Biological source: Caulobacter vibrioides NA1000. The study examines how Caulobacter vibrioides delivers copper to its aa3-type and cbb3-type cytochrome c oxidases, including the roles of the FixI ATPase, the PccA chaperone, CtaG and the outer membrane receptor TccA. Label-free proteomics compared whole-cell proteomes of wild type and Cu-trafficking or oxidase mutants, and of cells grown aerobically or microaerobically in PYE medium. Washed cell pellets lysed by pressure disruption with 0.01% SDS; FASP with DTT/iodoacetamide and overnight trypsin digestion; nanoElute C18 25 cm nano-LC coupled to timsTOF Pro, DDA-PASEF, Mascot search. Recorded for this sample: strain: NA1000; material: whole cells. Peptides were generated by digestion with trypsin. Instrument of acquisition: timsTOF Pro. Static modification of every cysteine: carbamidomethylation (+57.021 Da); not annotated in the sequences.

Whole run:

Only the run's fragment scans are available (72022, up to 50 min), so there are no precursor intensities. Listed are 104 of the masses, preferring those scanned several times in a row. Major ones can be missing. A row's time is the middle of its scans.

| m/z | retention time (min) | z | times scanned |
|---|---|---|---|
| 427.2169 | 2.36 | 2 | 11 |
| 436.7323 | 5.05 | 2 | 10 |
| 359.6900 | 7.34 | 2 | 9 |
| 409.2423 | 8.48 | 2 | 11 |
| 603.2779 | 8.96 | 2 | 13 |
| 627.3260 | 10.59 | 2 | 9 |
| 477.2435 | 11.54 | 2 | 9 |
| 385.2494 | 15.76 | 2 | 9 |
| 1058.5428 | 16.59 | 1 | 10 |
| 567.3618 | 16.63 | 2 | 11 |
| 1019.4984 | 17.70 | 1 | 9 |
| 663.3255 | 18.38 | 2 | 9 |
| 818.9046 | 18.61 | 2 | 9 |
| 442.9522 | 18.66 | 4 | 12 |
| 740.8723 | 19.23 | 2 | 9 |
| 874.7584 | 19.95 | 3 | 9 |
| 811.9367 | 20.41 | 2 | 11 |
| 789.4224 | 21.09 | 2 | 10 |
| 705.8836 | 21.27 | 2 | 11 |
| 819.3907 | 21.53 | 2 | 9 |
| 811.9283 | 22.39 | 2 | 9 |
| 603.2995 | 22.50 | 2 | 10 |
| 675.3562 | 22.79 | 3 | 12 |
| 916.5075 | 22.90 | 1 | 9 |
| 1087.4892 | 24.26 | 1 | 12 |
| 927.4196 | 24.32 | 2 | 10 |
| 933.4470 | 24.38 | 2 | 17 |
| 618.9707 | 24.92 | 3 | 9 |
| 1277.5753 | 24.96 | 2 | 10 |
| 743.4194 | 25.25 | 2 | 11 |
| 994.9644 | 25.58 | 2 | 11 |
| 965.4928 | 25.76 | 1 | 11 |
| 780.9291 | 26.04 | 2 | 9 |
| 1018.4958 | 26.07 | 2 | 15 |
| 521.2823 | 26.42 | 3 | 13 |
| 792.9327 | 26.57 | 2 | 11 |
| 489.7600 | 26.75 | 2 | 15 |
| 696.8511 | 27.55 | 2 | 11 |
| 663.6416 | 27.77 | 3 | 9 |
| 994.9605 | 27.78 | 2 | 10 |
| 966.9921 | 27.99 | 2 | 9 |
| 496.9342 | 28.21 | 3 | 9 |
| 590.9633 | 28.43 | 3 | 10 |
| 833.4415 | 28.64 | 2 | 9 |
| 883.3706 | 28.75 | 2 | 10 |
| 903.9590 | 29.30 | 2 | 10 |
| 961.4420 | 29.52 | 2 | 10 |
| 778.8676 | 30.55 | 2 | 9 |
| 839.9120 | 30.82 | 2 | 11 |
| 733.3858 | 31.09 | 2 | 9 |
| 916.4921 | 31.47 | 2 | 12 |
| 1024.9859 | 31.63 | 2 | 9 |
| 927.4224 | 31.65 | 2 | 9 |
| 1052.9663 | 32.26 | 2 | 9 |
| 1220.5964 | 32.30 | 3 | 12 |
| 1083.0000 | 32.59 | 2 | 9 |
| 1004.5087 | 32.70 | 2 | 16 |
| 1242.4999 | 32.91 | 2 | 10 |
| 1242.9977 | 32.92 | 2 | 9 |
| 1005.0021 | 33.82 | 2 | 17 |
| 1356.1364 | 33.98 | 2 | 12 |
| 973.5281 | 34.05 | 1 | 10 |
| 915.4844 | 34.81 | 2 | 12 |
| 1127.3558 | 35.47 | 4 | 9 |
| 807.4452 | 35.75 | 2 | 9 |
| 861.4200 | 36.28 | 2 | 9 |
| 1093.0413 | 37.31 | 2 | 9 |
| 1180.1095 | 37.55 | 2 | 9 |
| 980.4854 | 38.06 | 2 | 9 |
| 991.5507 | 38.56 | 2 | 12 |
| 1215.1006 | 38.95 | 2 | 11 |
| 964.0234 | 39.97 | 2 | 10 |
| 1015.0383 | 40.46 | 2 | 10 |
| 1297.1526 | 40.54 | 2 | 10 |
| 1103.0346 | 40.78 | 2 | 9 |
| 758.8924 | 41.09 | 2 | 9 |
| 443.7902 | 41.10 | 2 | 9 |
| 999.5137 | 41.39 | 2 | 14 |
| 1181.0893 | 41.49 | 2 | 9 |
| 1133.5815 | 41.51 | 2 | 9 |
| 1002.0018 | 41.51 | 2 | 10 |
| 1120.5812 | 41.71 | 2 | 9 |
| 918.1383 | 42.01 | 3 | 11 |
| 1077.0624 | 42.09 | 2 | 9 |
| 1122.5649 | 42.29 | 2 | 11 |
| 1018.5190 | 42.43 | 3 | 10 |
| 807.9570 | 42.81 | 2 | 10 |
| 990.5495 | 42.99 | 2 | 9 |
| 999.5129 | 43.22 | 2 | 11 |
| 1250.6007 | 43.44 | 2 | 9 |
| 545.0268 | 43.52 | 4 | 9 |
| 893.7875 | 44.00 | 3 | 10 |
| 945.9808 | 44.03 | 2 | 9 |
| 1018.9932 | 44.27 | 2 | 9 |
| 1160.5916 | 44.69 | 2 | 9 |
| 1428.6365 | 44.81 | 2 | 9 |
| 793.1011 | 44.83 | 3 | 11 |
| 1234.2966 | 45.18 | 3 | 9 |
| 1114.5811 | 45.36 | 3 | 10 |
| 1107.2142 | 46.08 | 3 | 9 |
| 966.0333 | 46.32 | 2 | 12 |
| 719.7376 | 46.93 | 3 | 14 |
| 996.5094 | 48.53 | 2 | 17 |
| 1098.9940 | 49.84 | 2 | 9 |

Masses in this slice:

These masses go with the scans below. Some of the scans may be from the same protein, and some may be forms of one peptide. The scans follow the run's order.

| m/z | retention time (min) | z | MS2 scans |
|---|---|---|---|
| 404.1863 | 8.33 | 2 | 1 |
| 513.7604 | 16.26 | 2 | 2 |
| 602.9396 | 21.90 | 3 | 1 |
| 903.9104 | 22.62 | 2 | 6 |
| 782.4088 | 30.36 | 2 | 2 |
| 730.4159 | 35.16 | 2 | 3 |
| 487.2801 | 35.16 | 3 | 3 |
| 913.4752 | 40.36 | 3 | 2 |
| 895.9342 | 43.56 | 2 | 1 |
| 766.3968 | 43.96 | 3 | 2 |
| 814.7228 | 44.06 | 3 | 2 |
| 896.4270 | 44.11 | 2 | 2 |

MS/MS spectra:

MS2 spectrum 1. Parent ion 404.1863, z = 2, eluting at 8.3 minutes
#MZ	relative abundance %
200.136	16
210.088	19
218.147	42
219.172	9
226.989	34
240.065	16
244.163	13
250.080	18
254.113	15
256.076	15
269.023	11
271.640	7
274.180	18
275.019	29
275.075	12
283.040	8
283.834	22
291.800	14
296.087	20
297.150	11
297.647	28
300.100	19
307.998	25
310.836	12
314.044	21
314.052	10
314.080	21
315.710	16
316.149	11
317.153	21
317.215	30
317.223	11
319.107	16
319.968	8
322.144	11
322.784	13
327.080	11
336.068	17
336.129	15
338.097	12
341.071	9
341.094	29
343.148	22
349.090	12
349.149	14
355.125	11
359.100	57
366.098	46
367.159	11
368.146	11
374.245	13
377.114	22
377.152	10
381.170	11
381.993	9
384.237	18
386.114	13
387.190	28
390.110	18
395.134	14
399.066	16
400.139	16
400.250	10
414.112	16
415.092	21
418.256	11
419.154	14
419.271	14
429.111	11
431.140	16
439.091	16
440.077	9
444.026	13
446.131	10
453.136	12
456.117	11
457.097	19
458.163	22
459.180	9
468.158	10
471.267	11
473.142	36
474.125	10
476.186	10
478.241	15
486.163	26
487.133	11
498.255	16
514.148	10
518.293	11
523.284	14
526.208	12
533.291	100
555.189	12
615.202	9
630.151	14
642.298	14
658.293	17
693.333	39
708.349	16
Interpreted peaks: [(218.147, "y2 +AK"), (317.215, "y3 +V"), (533.291, "y5 +DT"), (693.333, "y6 +C"), (390.110, "b3 +NCD"), (200.136, "y2-H2O"), (400.250, "y4-H2O"), (473.142, "b4-H2O"), (474.125, "b4-NH3")]
Best match: NCDTVAK
Certainty: 98%

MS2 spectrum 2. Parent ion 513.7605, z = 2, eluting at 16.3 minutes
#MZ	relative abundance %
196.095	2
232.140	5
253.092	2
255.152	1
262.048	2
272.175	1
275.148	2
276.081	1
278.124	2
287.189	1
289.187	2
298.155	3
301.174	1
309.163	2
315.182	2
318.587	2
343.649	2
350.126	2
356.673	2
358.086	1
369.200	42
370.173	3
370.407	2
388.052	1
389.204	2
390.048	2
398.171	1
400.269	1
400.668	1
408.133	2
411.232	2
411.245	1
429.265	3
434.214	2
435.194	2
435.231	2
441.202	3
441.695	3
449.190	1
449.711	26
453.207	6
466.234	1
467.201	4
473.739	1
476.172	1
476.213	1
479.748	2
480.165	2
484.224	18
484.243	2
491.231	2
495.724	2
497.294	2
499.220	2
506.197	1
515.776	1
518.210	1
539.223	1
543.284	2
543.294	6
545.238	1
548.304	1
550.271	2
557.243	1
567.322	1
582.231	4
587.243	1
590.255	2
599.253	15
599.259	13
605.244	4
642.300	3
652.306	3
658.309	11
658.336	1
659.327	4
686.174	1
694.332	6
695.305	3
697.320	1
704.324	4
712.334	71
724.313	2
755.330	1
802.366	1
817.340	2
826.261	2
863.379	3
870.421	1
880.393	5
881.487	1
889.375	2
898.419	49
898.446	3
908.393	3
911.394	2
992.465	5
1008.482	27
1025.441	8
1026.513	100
Interpreted peaks: [(232.140, "y2 +GR"), (369.200, "y3 +H"), (484.224, "y4 +D"), (599.253, "y5 +D"), (712.334, "y6 +L"), (356.673, "y6++"), (898.419, "y7 +W"), (449.711, "y7++"), (315.182, "b2 +KW"), (543.294, "b4 +LD"), (658.309, "b5 +D"), (467.201, "y4-NH3"), (582.231, "y5-NH3"), (694.332, "y6-H2O"), (695.305, "y6-NH3"), (880.393, "y7-H2O"), (441.202, "y7-NH3++"), (298.155, "b2-NH3"), (411.245, "b3-NH3"), (287.189, "a2"), (400.269, "a3"), (1026.513, "parent"), (253.092, "int DH")]
Best match: KWLDDHGR
Certainty: 99%

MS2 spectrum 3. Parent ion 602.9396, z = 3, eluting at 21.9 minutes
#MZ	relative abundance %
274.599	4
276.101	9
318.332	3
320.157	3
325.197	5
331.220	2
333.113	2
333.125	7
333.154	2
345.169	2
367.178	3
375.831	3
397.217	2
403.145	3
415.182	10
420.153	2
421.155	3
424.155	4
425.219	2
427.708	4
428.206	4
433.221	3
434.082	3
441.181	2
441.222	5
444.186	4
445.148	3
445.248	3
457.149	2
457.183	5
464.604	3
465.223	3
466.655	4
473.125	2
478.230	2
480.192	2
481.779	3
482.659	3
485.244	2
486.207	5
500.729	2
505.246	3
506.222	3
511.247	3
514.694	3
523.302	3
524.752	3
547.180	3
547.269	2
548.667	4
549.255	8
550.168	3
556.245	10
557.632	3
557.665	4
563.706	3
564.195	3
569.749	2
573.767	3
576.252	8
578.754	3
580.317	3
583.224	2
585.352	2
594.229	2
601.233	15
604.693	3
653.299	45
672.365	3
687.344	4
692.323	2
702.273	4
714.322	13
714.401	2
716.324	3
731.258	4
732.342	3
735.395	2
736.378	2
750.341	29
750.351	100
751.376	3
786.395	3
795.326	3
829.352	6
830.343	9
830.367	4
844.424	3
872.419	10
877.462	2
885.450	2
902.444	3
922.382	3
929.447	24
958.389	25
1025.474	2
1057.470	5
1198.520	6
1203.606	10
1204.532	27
Interpreted peaks: [(441.222, "y3 +HER"), (556.245, "y4 +D"), (653.299, "y5 +P"), (750.351, "y6 +P"), (425.219, "y7++ +V"), (486.207, "b5"), (601.233, "b6 +D"), (714.322, "b7 +I"), (829.352, "b8 +D"), (415.182, "b8++"), (958.389, "b9 +E"), (1057.470, "b10 +V"), (732.342, "y6-H2O"), (583.224, "b6-H2O")]
Best match: GGHYADIDEVPPDHER
Certainty: 99%

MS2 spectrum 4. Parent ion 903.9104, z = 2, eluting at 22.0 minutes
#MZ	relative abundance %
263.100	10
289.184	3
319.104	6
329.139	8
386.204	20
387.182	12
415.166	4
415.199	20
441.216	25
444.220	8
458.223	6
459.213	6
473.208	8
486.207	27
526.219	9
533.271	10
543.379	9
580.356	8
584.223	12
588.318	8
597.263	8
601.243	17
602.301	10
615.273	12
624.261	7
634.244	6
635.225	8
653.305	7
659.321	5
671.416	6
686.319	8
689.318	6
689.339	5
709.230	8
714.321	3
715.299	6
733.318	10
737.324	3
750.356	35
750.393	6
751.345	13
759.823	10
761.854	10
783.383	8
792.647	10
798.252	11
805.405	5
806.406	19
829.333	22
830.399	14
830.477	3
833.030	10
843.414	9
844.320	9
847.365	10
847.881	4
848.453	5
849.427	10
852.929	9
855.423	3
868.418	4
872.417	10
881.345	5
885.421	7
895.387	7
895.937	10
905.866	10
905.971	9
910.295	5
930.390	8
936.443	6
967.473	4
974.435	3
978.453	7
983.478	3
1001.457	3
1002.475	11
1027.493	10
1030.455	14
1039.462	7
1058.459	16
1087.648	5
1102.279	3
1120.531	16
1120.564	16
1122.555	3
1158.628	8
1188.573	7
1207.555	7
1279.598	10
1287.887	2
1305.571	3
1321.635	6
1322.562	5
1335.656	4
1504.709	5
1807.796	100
The same neutral mass as scan 3, in a different charge state and at about the same time. The peaks in common include scan 3's b5, b6, b7, b8, y3, y5 and y6.
Interpreted peaks: [(441.216, "y3 +HER"), (653.305, "y5 +PD"), (750.356, "y6 +P"), (849.427, "y7 +V"), (978.453, "y8 +E"), (415.166, "b4"), (486.207, "b5 +A"), (601.243, "b6 +D"), (714.321, "b7 +I"), (829.333, "b8 +D"), (733.318, "y6-NH3"), (1188.573, "y10-H2O"), (1039.462, "b10-H2O"), (686.319, "a7"), (895.387, "parent-NH3++")]
Best match: GGHYADIDEVPPDHER
Certainty: 99%

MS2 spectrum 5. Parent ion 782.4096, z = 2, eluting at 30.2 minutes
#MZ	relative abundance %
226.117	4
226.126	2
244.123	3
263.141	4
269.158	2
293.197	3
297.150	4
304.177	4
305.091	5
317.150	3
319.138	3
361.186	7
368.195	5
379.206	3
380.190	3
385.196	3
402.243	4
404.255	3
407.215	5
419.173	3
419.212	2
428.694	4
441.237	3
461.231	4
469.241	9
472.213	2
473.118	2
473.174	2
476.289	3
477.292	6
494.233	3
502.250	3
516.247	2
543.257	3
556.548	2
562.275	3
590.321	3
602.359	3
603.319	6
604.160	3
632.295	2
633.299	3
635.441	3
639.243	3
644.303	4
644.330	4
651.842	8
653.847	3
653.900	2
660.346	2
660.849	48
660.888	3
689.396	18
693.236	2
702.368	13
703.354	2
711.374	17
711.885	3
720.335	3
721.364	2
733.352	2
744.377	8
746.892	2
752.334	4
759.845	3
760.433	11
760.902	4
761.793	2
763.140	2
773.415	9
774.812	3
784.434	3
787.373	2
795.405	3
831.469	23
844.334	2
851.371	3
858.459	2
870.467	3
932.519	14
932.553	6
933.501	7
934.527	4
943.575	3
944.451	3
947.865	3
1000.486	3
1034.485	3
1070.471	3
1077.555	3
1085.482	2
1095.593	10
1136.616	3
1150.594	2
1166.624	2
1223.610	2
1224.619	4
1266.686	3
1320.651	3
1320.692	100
Interpreted peaks: [(402.243, "y3 +NLR"), (602.359, "y5 +TV"), (689.396, "y6 +S"), (760.433, "y7 +A"), (831.469, "y8 +A"), (932.519, "y9 +T"), (1166.624, "y11 +AY"), (1320.692, "y13 +PG"), (660.849, "y13++"), (711.374, "y14++ +T"), (746.892, "y15++ +A"), (469.241, "b6"), (733.352, "b8 +YT"), (603.319, "y12-H2O++"), (651.842, "y13-H2O++"), (702.368, "y14-H2O++"), (226.117, "b3-H2O"), (380.190, "b5-H2O"), (944.451, "b11-H2O")]
Best match: AATPGAYTAASTVNLR
Certainty: 99%

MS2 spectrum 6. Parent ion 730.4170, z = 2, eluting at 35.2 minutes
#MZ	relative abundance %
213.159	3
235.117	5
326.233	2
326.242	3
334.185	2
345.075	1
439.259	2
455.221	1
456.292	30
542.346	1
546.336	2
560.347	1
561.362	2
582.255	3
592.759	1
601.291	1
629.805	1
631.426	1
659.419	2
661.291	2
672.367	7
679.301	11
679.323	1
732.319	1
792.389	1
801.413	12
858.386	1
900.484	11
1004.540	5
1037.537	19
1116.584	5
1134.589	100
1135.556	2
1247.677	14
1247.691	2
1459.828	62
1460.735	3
Interpreted peaks: [(456.292, "y4"), (672.367, "y6 +TD"), (801.413, "y7 +E"), (900.484, "y8 +V"), (1037.537, "y9 +H"), (1134.589, "y10 +P"), (1247.677, "y11 +I"), (213.159, "b2 +LV"), (326.242, "b3 +I"), (560.347, "b5 +PH"), (659.419, "b6 +V"), (1004.540, "b9 +ETD"), (439.259, "y4-NH3"), (1116.584, "y10-H2O"), (542.346, "b5-H2O"), (631.426, "a6"), (1459.828, "parent"), (235.117, "int PH"), (334.185, "int PHV"), (679.301, "int PHVETD")]
Best match: LVIPHVETDPALR
Certainty: 99%

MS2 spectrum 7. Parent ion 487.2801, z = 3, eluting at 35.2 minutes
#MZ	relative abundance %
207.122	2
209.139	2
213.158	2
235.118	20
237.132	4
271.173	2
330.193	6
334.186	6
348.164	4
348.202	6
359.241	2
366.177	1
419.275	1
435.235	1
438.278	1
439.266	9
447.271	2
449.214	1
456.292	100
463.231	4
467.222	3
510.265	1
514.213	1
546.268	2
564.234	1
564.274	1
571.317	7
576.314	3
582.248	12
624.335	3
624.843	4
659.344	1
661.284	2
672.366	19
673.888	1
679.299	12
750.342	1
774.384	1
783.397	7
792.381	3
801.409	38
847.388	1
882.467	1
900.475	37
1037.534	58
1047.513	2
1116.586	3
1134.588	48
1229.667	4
Same neutral mass as scan 6, in a different charge state and at about the same time. Recurring here: that scan's b2, y4, y6, y7, y8, y9 and y10.
Interpreted peaks: [(359.241, "y3 +ALR"), (456.292, "y4 +P"), (571.317, "y5 +D"), (672.366, "y6 +T"), (801.409, "y7 +E"), (900.475, "y8 +V"), (1037.534, "y9 +H"), (1134.588, "y10 +P"), (624.335, "y11++ +I"), (213.158, "b2 +LV"), (271.173, "y2-NH3"), (438.278, "y4-H2O"), (439.266, "y4-NH3"), (783.397, "y7-H2O"), (882.467, "y8-H2O"), (510.265, "y9-H2O++"), (1116.586, "y10-H2O"), (1229.667, "y11-H2O"), (207.122, "int PH-CO"), (209.139, "int HV-CO"), (235.118, "int PH"), (237.132, "int HV"), (334.186, "int PHV"), (348.164, "int HVE-H2O"), (348.202, "int IPH"), (366.177, "int HVE"), (447.271, "int VIPH"), (463.231, "int PHVE"), (467.222, "int HVET"), (564.274, "int PHVET"), (679.299, "int PHVETD")]
Best match: LVIPHVETDPALR
Certainty: 99%

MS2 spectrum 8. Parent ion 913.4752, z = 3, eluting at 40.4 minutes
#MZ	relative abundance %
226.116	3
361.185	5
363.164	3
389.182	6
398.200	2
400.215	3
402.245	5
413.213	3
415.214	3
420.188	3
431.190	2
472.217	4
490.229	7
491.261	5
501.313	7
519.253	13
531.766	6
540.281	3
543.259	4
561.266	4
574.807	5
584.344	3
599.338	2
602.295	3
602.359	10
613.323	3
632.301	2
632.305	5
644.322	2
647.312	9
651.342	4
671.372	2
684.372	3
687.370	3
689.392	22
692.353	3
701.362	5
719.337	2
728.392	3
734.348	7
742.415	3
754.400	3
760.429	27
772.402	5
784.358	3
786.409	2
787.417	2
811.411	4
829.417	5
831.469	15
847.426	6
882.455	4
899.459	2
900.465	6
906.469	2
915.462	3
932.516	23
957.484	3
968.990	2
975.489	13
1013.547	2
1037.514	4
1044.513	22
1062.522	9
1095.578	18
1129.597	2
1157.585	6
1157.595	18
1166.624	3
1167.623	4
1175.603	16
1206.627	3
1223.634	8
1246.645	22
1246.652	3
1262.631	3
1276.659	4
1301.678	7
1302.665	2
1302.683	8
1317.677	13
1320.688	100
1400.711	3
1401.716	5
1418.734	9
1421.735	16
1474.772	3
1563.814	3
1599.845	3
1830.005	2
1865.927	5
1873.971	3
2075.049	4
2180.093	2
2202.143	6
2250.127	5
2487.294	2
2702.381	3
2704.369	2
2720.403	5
Against scan 5, the neutral mass is about 1174.60 Da heavier. The peaks in common include scan 5's y3, y5, y6, y7, y8, y9, y11 and y13.
Interpreted peaks: [(402.245, "y3 +NLR"), (501.313, "y4 +V"), (602.359, "y5 +T"), (689.392, "y6 +S"), (760.429, "y7 +A"), (831.469, "y8 +A"), (932.516, "y9 +T"), (1095.578, "y10 +Y"), (1166.624, "y11 +A"), (1223.634, "y12 +G"), (1320.688, "y13 +P"), (1421.735, "y14 +T"), (1563.814, "y16 +AA"), (882.455, "y18++ +SL"), (363.164, "b3 +YAQ"), (420.188, "b4 +G"), (519.253, "b5 +V"), (647.312, "b6 +Q"), (734.348, "b7 +S"), (847.426, "b8 +L"), (975.489, "b9 +Q"), (1062.522, "b10 +S"), (1175.603, "b11 +L"), (1246.645, "b12 +A"), (1317.677, "b13 +A"), (1418.734, "b14 +T"), (584.344, "y5-H2O"), (742.415, "y7-H2O"), (574.807, "y11-H2O++"), (1302.683, "y13-H2O"), (1474.772, "y15-H2O"), (1873.971, "y19-H2O"), (2075.049, "y21-NH3"), (2202.143, "y22-H2O"), (2487.294, "y25-NH3"), (829.417, "b8-H2O"), (957.484, "b9-H2O"), (1044.513, "b10-H2O"), (1157.595, "b11-H2O"), (1400.711, "b14-H2O"), (1401.716, "b14-NH3"), (491.261, "a5"), (389.182, "int PGAY"), (400.215, "int QSLA"), (413.213, "int QGVQ"), (490.229, "int PGAYT"), (561.266, "int PGAYTA"), (1167.623, "y11 M+1")]
Best match: YAQGVQSLQSLAATPGAYTAASTVNLR
Certainty: 99%

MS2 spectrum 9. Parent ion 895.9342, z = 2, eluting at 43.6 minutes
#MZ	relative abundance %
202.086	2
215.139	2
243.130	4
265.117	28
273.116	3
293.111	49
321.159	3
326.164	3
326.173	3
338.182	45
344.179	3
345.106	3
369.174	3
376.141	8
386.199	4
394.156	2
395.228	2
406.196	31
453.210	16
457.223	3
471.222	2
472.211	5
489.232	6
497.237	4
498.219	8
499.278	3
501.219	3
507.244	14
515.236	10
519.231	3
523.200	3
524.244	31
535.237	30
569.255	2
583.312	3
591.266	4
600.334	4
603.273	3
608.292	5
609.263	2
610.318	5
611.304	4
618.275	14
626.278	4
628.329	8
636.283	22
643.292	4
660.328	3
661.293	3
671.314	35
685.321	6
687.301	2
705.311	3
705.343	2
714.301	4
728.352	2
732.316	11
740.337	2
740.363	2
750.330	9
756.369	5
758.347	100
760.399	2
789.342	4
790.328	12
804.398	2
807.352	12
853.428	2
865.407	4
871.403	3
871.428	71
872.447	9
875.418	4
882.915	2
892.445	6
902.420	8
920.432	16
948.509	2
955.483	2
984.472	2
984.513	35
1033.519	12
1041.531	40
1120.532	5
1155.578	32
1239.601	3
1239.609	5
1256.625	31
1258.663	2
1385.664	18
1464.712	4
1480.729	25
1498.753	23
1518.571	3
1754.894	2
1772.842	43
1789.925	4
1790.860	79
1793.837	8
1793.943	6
Interpreted peaks: [(338.182, "y2 +YR"), (453.210, "y3 +D"), (524.244, "y4 +A"), (671.314, "y5 +F"), (758.347, "y6 +S"), (871.428, "y7 +L"), (984.513, "y8 +L"), (1041.531, "y9 +G"), (1155.578, "y10 +N"), (1256.625, "y11 +T"), (1385.664, "y12 +E"), (1498.753, "y13 +L"), (293.111, "b2 +YE"), (406.196, "b3 +L"), (535.237, "b4 +E"), (636.283, "b5 +T"), (750.330, "b6 +N"), (807.352, "b7 +G"), (920.432, "b8 +L"), (1033.519, "b9 +L"), (321.159, "y2-NH3"), (740.337, "y6-H2O"), (853.428, "y7-H2O"), (1239.601, "y11-NH3"), (1480.729, "y13-H2O"), (618.275, "b5-H2O"), (732.316, "b6-H2O"), (789.342, "b7-H2O"), (790.328, "b7-NH3"), (902.420, "b8-H2O"), (265.117, "a2"), (507.244, "a4"), (608.292, "a5"), (892.445, "a8"), (1790.860, "parent"), (326.173, "int LET-H2O"), (344.179, "int LET"), (386.199, "int TNGL")]
Best match: YELETNGLLSFADYR
Certainty: 99%

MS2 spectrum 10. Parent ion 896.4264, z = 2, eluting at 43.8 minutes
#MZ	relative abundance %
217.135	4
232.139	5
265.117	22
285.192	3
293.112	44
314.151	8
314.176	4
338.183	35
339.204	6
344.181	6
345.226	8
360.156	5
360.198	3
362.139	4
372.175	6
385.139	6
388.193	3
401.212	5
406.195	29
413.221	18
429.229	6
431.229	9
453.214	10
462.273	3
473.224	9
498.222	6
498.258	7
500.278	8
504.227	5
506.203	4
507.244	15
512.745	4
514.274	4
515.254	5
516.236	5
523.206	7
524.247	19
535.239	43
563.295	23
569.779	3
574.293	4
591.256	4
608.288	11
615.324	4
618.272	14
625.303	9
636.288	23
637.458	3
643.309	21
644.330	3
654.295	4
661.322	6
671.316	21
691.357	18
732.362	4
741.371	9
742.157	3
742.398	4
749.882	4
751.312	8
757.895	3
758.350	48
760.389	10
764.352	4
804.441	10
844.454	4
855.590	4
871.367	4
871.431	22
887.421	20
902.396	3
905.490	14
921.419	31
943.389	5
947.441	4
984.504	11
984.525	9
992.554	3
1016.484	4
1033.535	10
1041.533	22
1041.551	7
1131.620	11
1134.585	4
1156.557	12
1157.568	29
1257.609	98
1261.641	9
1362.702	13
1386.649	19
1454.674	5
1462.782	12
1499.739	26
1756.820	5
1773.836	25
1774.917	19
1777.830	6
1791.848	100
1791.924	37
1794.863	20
Relative to scan 9, this peptide measures about 0.98 Da heavier. Recurring here: that scan's y2, y3, y4, y5, y6, y7, y8 and y9. Moved by the same mass: scan 9's b6 to 751.312, b8 to 921.419, y10 to 1156.557, y11 to 1257.609, y12 to 1386.649.
Interpreted peaks: [(338.183, "y2 +YR"), (453.214, "y3 +D"), (524.247, "y4 +A"), (671.316, "y5 +F"), (758.350, "y6 +S"), (871.431, "y7 +L"), (984.525, "y8 +L"), (1041.533, "y9 +G"), (1156.557, "y10 +N[Deamidated]"), (1257.609, "y11 +T"), (1386.649, "y12 +E"), (1499.739, "y13 +L"), (293.112, "b2 +YE"), (406.195, "b3 +L"), (535.239, "b4 +E"), (636.288, "b5 +T"), (751.312, "b6 +N[Deamidated]"), (921.419, "b8 +GL"), (1454.674, "b13"), (654.295, "y5-NH3"), (569.779, "y10-H2O++"), (741.371, "y13-H2O++"), (388.193, "b3-H2O"), (618.272, "b5-H2O"), (1016.484, "b9-H2O"), (265.117, "a2"), (507.244, "a4"), (887.421, "parent-H2O++"), (1791.848, "parent"), (344.181, "int LET"), (372.175, "int ELE"), (473.224, "int ELET")]
Best match: YELETN[Deamidated]GLLSFADYR
Certainty: 99%

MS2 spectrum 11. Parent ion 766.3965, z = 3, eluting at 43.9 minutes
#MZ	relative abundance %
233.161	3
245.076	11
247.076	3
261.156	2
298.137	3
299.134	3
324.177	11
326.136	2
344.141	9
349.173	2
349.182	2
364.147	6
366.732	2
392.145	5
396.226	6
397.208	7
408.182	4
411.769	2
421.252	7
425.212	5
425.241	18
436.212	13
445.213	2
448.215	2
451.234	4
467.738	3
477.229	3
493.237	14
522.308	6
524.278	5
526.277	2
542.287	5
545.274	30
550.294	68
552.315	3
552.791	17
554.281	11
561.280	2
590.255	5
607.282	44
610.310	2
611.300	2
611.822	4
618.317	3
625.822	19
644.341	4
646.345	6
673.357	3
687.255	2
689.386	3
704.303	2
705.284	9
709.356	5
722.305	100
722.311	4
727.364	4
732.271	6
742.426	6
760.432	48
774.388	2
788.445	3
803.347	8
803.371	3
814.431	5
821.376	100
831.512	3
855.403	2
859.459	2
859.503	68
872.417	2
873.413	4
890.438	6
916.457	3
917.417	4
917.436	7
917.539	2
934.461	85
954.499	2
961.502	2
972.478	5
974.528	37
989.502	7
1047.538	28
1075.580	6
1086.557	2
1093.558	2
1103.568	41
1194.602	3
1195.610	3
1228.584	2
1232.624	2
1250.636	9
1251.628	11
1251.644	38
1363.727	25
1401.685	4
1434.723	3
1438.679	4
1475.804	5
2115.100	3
Interpreted peaks: [(349.182, "y3 +SSR"), (436.212, "y4 +S"), (493.237, "y5 +G"), (607.282, "y6 +N"), (722.305, "y7 +D"), (821.376, "y8 +V"), (934.461, "y9 +I"), (467.738, "y9++"), (1047.538, "y10 +I"), (524.278, "y10++"), (1194.602, "y11 +F"), (1438.679, "y13 +DE"), (421.252, "b4"), (550.294, "b5 +E"), (324.177, "b6++ +P"), (760.432, "b7 +L"), (859.503, "b8 +V"), (974.528, "b9 +D"), (1103.568, "b10 +E"), (1250.636, "b11 +F"), (625.822, "b11++"), (1363.727, "b12 +I"), (788.445, "b14++ +IV"), (590.255, "y6-NH3"), (704.303, "y7-H2O"), (705.284, "y7-NH3"), (803.371, "y8-H2O"), (916.457, "y9-H2O"), (917.436, "y9-NH3"), (742.426, "b7-H2O"), (1232.624, "b11-H2O"), (673.357, "b12-H2O++"), (831.512, "a8"), (1075.580, "a10"), (245.076, "int DE"), (298.137, "int AEP"), (392.145, "int DEF"), (425.241, "int PLVD"), (554.281, "int PLVDE"), (1195.610, "y11 M+1"), (1251.628, "b11 M+1")]
Best match: HVLAEPLVDEFIIVDNGSSSR
Certainty: 99%

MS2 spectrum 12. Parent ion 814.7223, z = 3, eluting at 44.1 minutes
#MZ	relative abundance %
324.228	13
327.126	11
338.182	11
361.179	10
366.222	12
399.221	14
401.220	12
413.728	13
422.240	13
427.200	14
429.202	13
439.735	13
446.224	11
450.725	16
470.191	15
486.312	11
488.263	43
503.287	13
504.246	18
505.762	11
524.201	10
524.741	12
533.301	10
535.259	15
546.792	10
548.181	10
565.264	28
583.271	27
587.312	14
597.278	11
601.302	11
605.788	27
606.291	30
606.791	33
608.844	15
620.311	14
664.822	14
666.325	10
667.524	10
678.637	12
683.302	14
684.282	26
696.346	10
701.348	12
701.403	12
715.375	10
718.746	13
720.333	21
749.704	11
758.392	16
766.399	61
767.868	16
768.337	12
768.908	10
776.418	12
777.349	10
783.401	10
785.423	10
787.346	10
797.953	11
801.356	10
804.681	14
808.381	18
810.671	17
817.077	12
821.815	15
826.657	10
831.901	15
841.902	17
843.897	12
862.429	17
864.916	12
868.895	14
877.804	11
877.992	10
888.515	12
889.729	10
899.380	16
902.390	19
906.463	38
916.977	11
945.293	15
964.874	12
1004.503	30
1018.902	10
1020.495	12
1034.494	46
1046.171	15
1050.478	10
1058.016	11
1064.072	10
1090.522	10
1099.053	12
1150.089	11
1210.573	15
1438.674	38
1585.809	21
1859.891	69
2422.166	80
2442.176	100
Interpreted peaks: [(899.380, "y8"), (1210.573, "y11 +PTI"), (605.788, "y11++"), (1438.674, "y13 +PM"), (1859.891, "y18"), (470.191, "b4"), (583.271, "b5 +L"), (808.381, "b8 +PGA"), (1004.503, "b10 +PV"), (597.278, "y11-NH3++"), (565.264, "b5-H2O"), (606.291, "y11++ M+1"), (606.791, "y11++ M+2")]
Best match: ENEPLPGAPVPMPTISGACFAMR
Certainty: 90%

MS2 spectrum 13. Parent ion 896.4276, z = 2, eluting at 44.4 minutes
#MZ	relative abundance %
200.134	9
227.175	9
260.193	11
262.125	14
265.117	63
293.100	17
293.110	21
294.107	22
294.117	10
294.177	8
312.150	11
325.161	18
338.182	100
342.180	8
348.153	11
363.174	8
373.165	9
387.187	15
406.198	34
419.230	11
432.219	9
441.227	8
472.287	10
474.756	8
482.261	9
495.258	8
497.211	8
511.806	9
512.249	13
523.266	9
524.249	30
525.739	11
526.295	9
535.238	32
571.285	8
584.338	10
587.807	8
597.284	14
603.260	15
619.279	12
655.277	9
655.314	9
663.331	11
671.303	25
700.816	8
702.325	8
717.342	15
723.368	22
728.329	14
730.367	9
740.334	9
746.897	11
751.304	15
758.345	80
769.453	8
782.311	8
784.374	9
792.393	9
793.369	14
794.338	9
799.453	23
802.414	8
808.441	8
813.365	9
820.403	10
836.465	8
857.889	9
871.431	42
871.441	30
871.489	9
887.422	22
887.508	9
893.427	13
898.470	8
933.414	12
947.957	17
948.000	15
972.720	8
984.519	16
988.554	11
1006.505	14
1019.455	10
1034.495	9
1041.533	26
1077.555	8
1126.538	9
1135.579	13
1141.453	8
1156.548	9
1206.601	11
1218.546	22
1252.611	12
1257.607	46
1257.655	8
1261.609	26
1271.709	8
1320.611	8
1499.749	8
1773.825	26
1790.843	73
The same precursor as scan 10. Shared peaks include scan 10's y5, y6, y7, y8, y9, y10, y11 and y13.
Interpreted peaks: [(338.182, "y2 +YR"), (524.249, "y4 +AD"), (671.303, "y5 +F"), (758.345, "y6 +S"), (871.431, "y7 +L"), (984.519, "y8 +L"), (1041.533, "y9 +G"), (1156.548, "y10 +N[Deamidated]"), (1257.607, "y11 +T"), (1499.749, "y13 +LE"), (293.110, "b2 +YE"), (406.198, "b3 +L"), (535.238, "b4 +E"), (751.304, "b6 +TN[Deamidated]"), (1034.495, "b9 +GLL"), (740.334, "y6-H2O"), (265.117, "a2"), (1006.505, "a9"), (887.422, "parent-H2O++"), (387.187, "int TN[Deamidated]GL"), (419.230, "int LSFA")]
Best match: YELETN[Deamidated]GLLSFADYR
Certainty: 99%

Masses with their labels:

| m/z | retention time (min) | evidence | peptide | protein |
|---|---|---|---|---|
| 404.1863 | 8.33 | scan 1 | NCDTVAK | Spx/MgsR-related protein (A0A0H3CA40) |
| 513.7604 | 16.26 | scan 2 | KWLDDHGR | Spx/MgsR-related protein (A0A0H3CA40) |
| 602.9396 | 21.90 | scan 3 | GGHYADIDEVPPDHER | Uncharacterized protein (A0A290MXD4) |
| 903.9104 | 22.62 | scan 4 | GGHYADIDEVPPDHER | Uncharacterized protein (A0A290MXD4) |
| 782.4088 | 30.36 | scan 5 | AATPGAYTAASTVNLR | 17 kDa surface antigen (A0A0H3C5P3) |
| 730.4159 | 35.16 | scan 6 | LVIPHVETDPALR | Acetyltransferase (A0A0H3C869) |
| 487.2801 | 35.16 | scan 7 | LVIPHVETDPALR | Acetyltransferase (A0A0H3C869) |
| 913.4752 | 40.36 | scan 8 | YAQGVQSLQSLAATPGAYTAASTVNLR | 17 kDa surface antigen (A0A0H3C5P3) |
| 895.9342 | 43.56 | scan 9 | YELETNGLLSFADYR | Acetyltransferase (A0A0H3C869) |
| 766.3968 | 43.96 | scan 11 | HVLAEPLVDEFIIVDNGSSSR | Rhamnosyl transferase (A0A0H3C6Z5) |
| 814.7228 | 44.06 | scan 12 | ENEPLPGAPVPMPTISGACFAMR | Rhamnosyl transferase (A0A0H3C6Z5) |
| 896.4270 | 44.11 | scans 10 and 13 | YELETN[Deamidated]GLLSFADYR | Acetyltransferase (A0A0H3C869) |

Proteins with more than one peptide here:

- Scans 1 and 2: 2 peptides of Spx/MgsR-related protein (CCNA_01714, A0A0H3CA40). These scans cover residues 10-16 and 19-26 of its 115 residues.
- Scans 5 and 8: 2 peptides of 17 kDa surface antigen (CCNA_00359, A0A0H3C5P3). These scans cover residues 147-173 of its 265 residues.
- Scans 6, 7, 9, 10 and 13: 2 peptides of Acetyltransferase (CCNA_00937, A0A0H3C869). These scans cover residues 14-28 and 34-46 of its 89 residues.
- Scans 11 and 12: 2 peptides of Rhamnosyl transferase (CCNA_00497, A0A0H3C6Z5). These scans cover residues 41-61 and 180-202 of its 308 residues.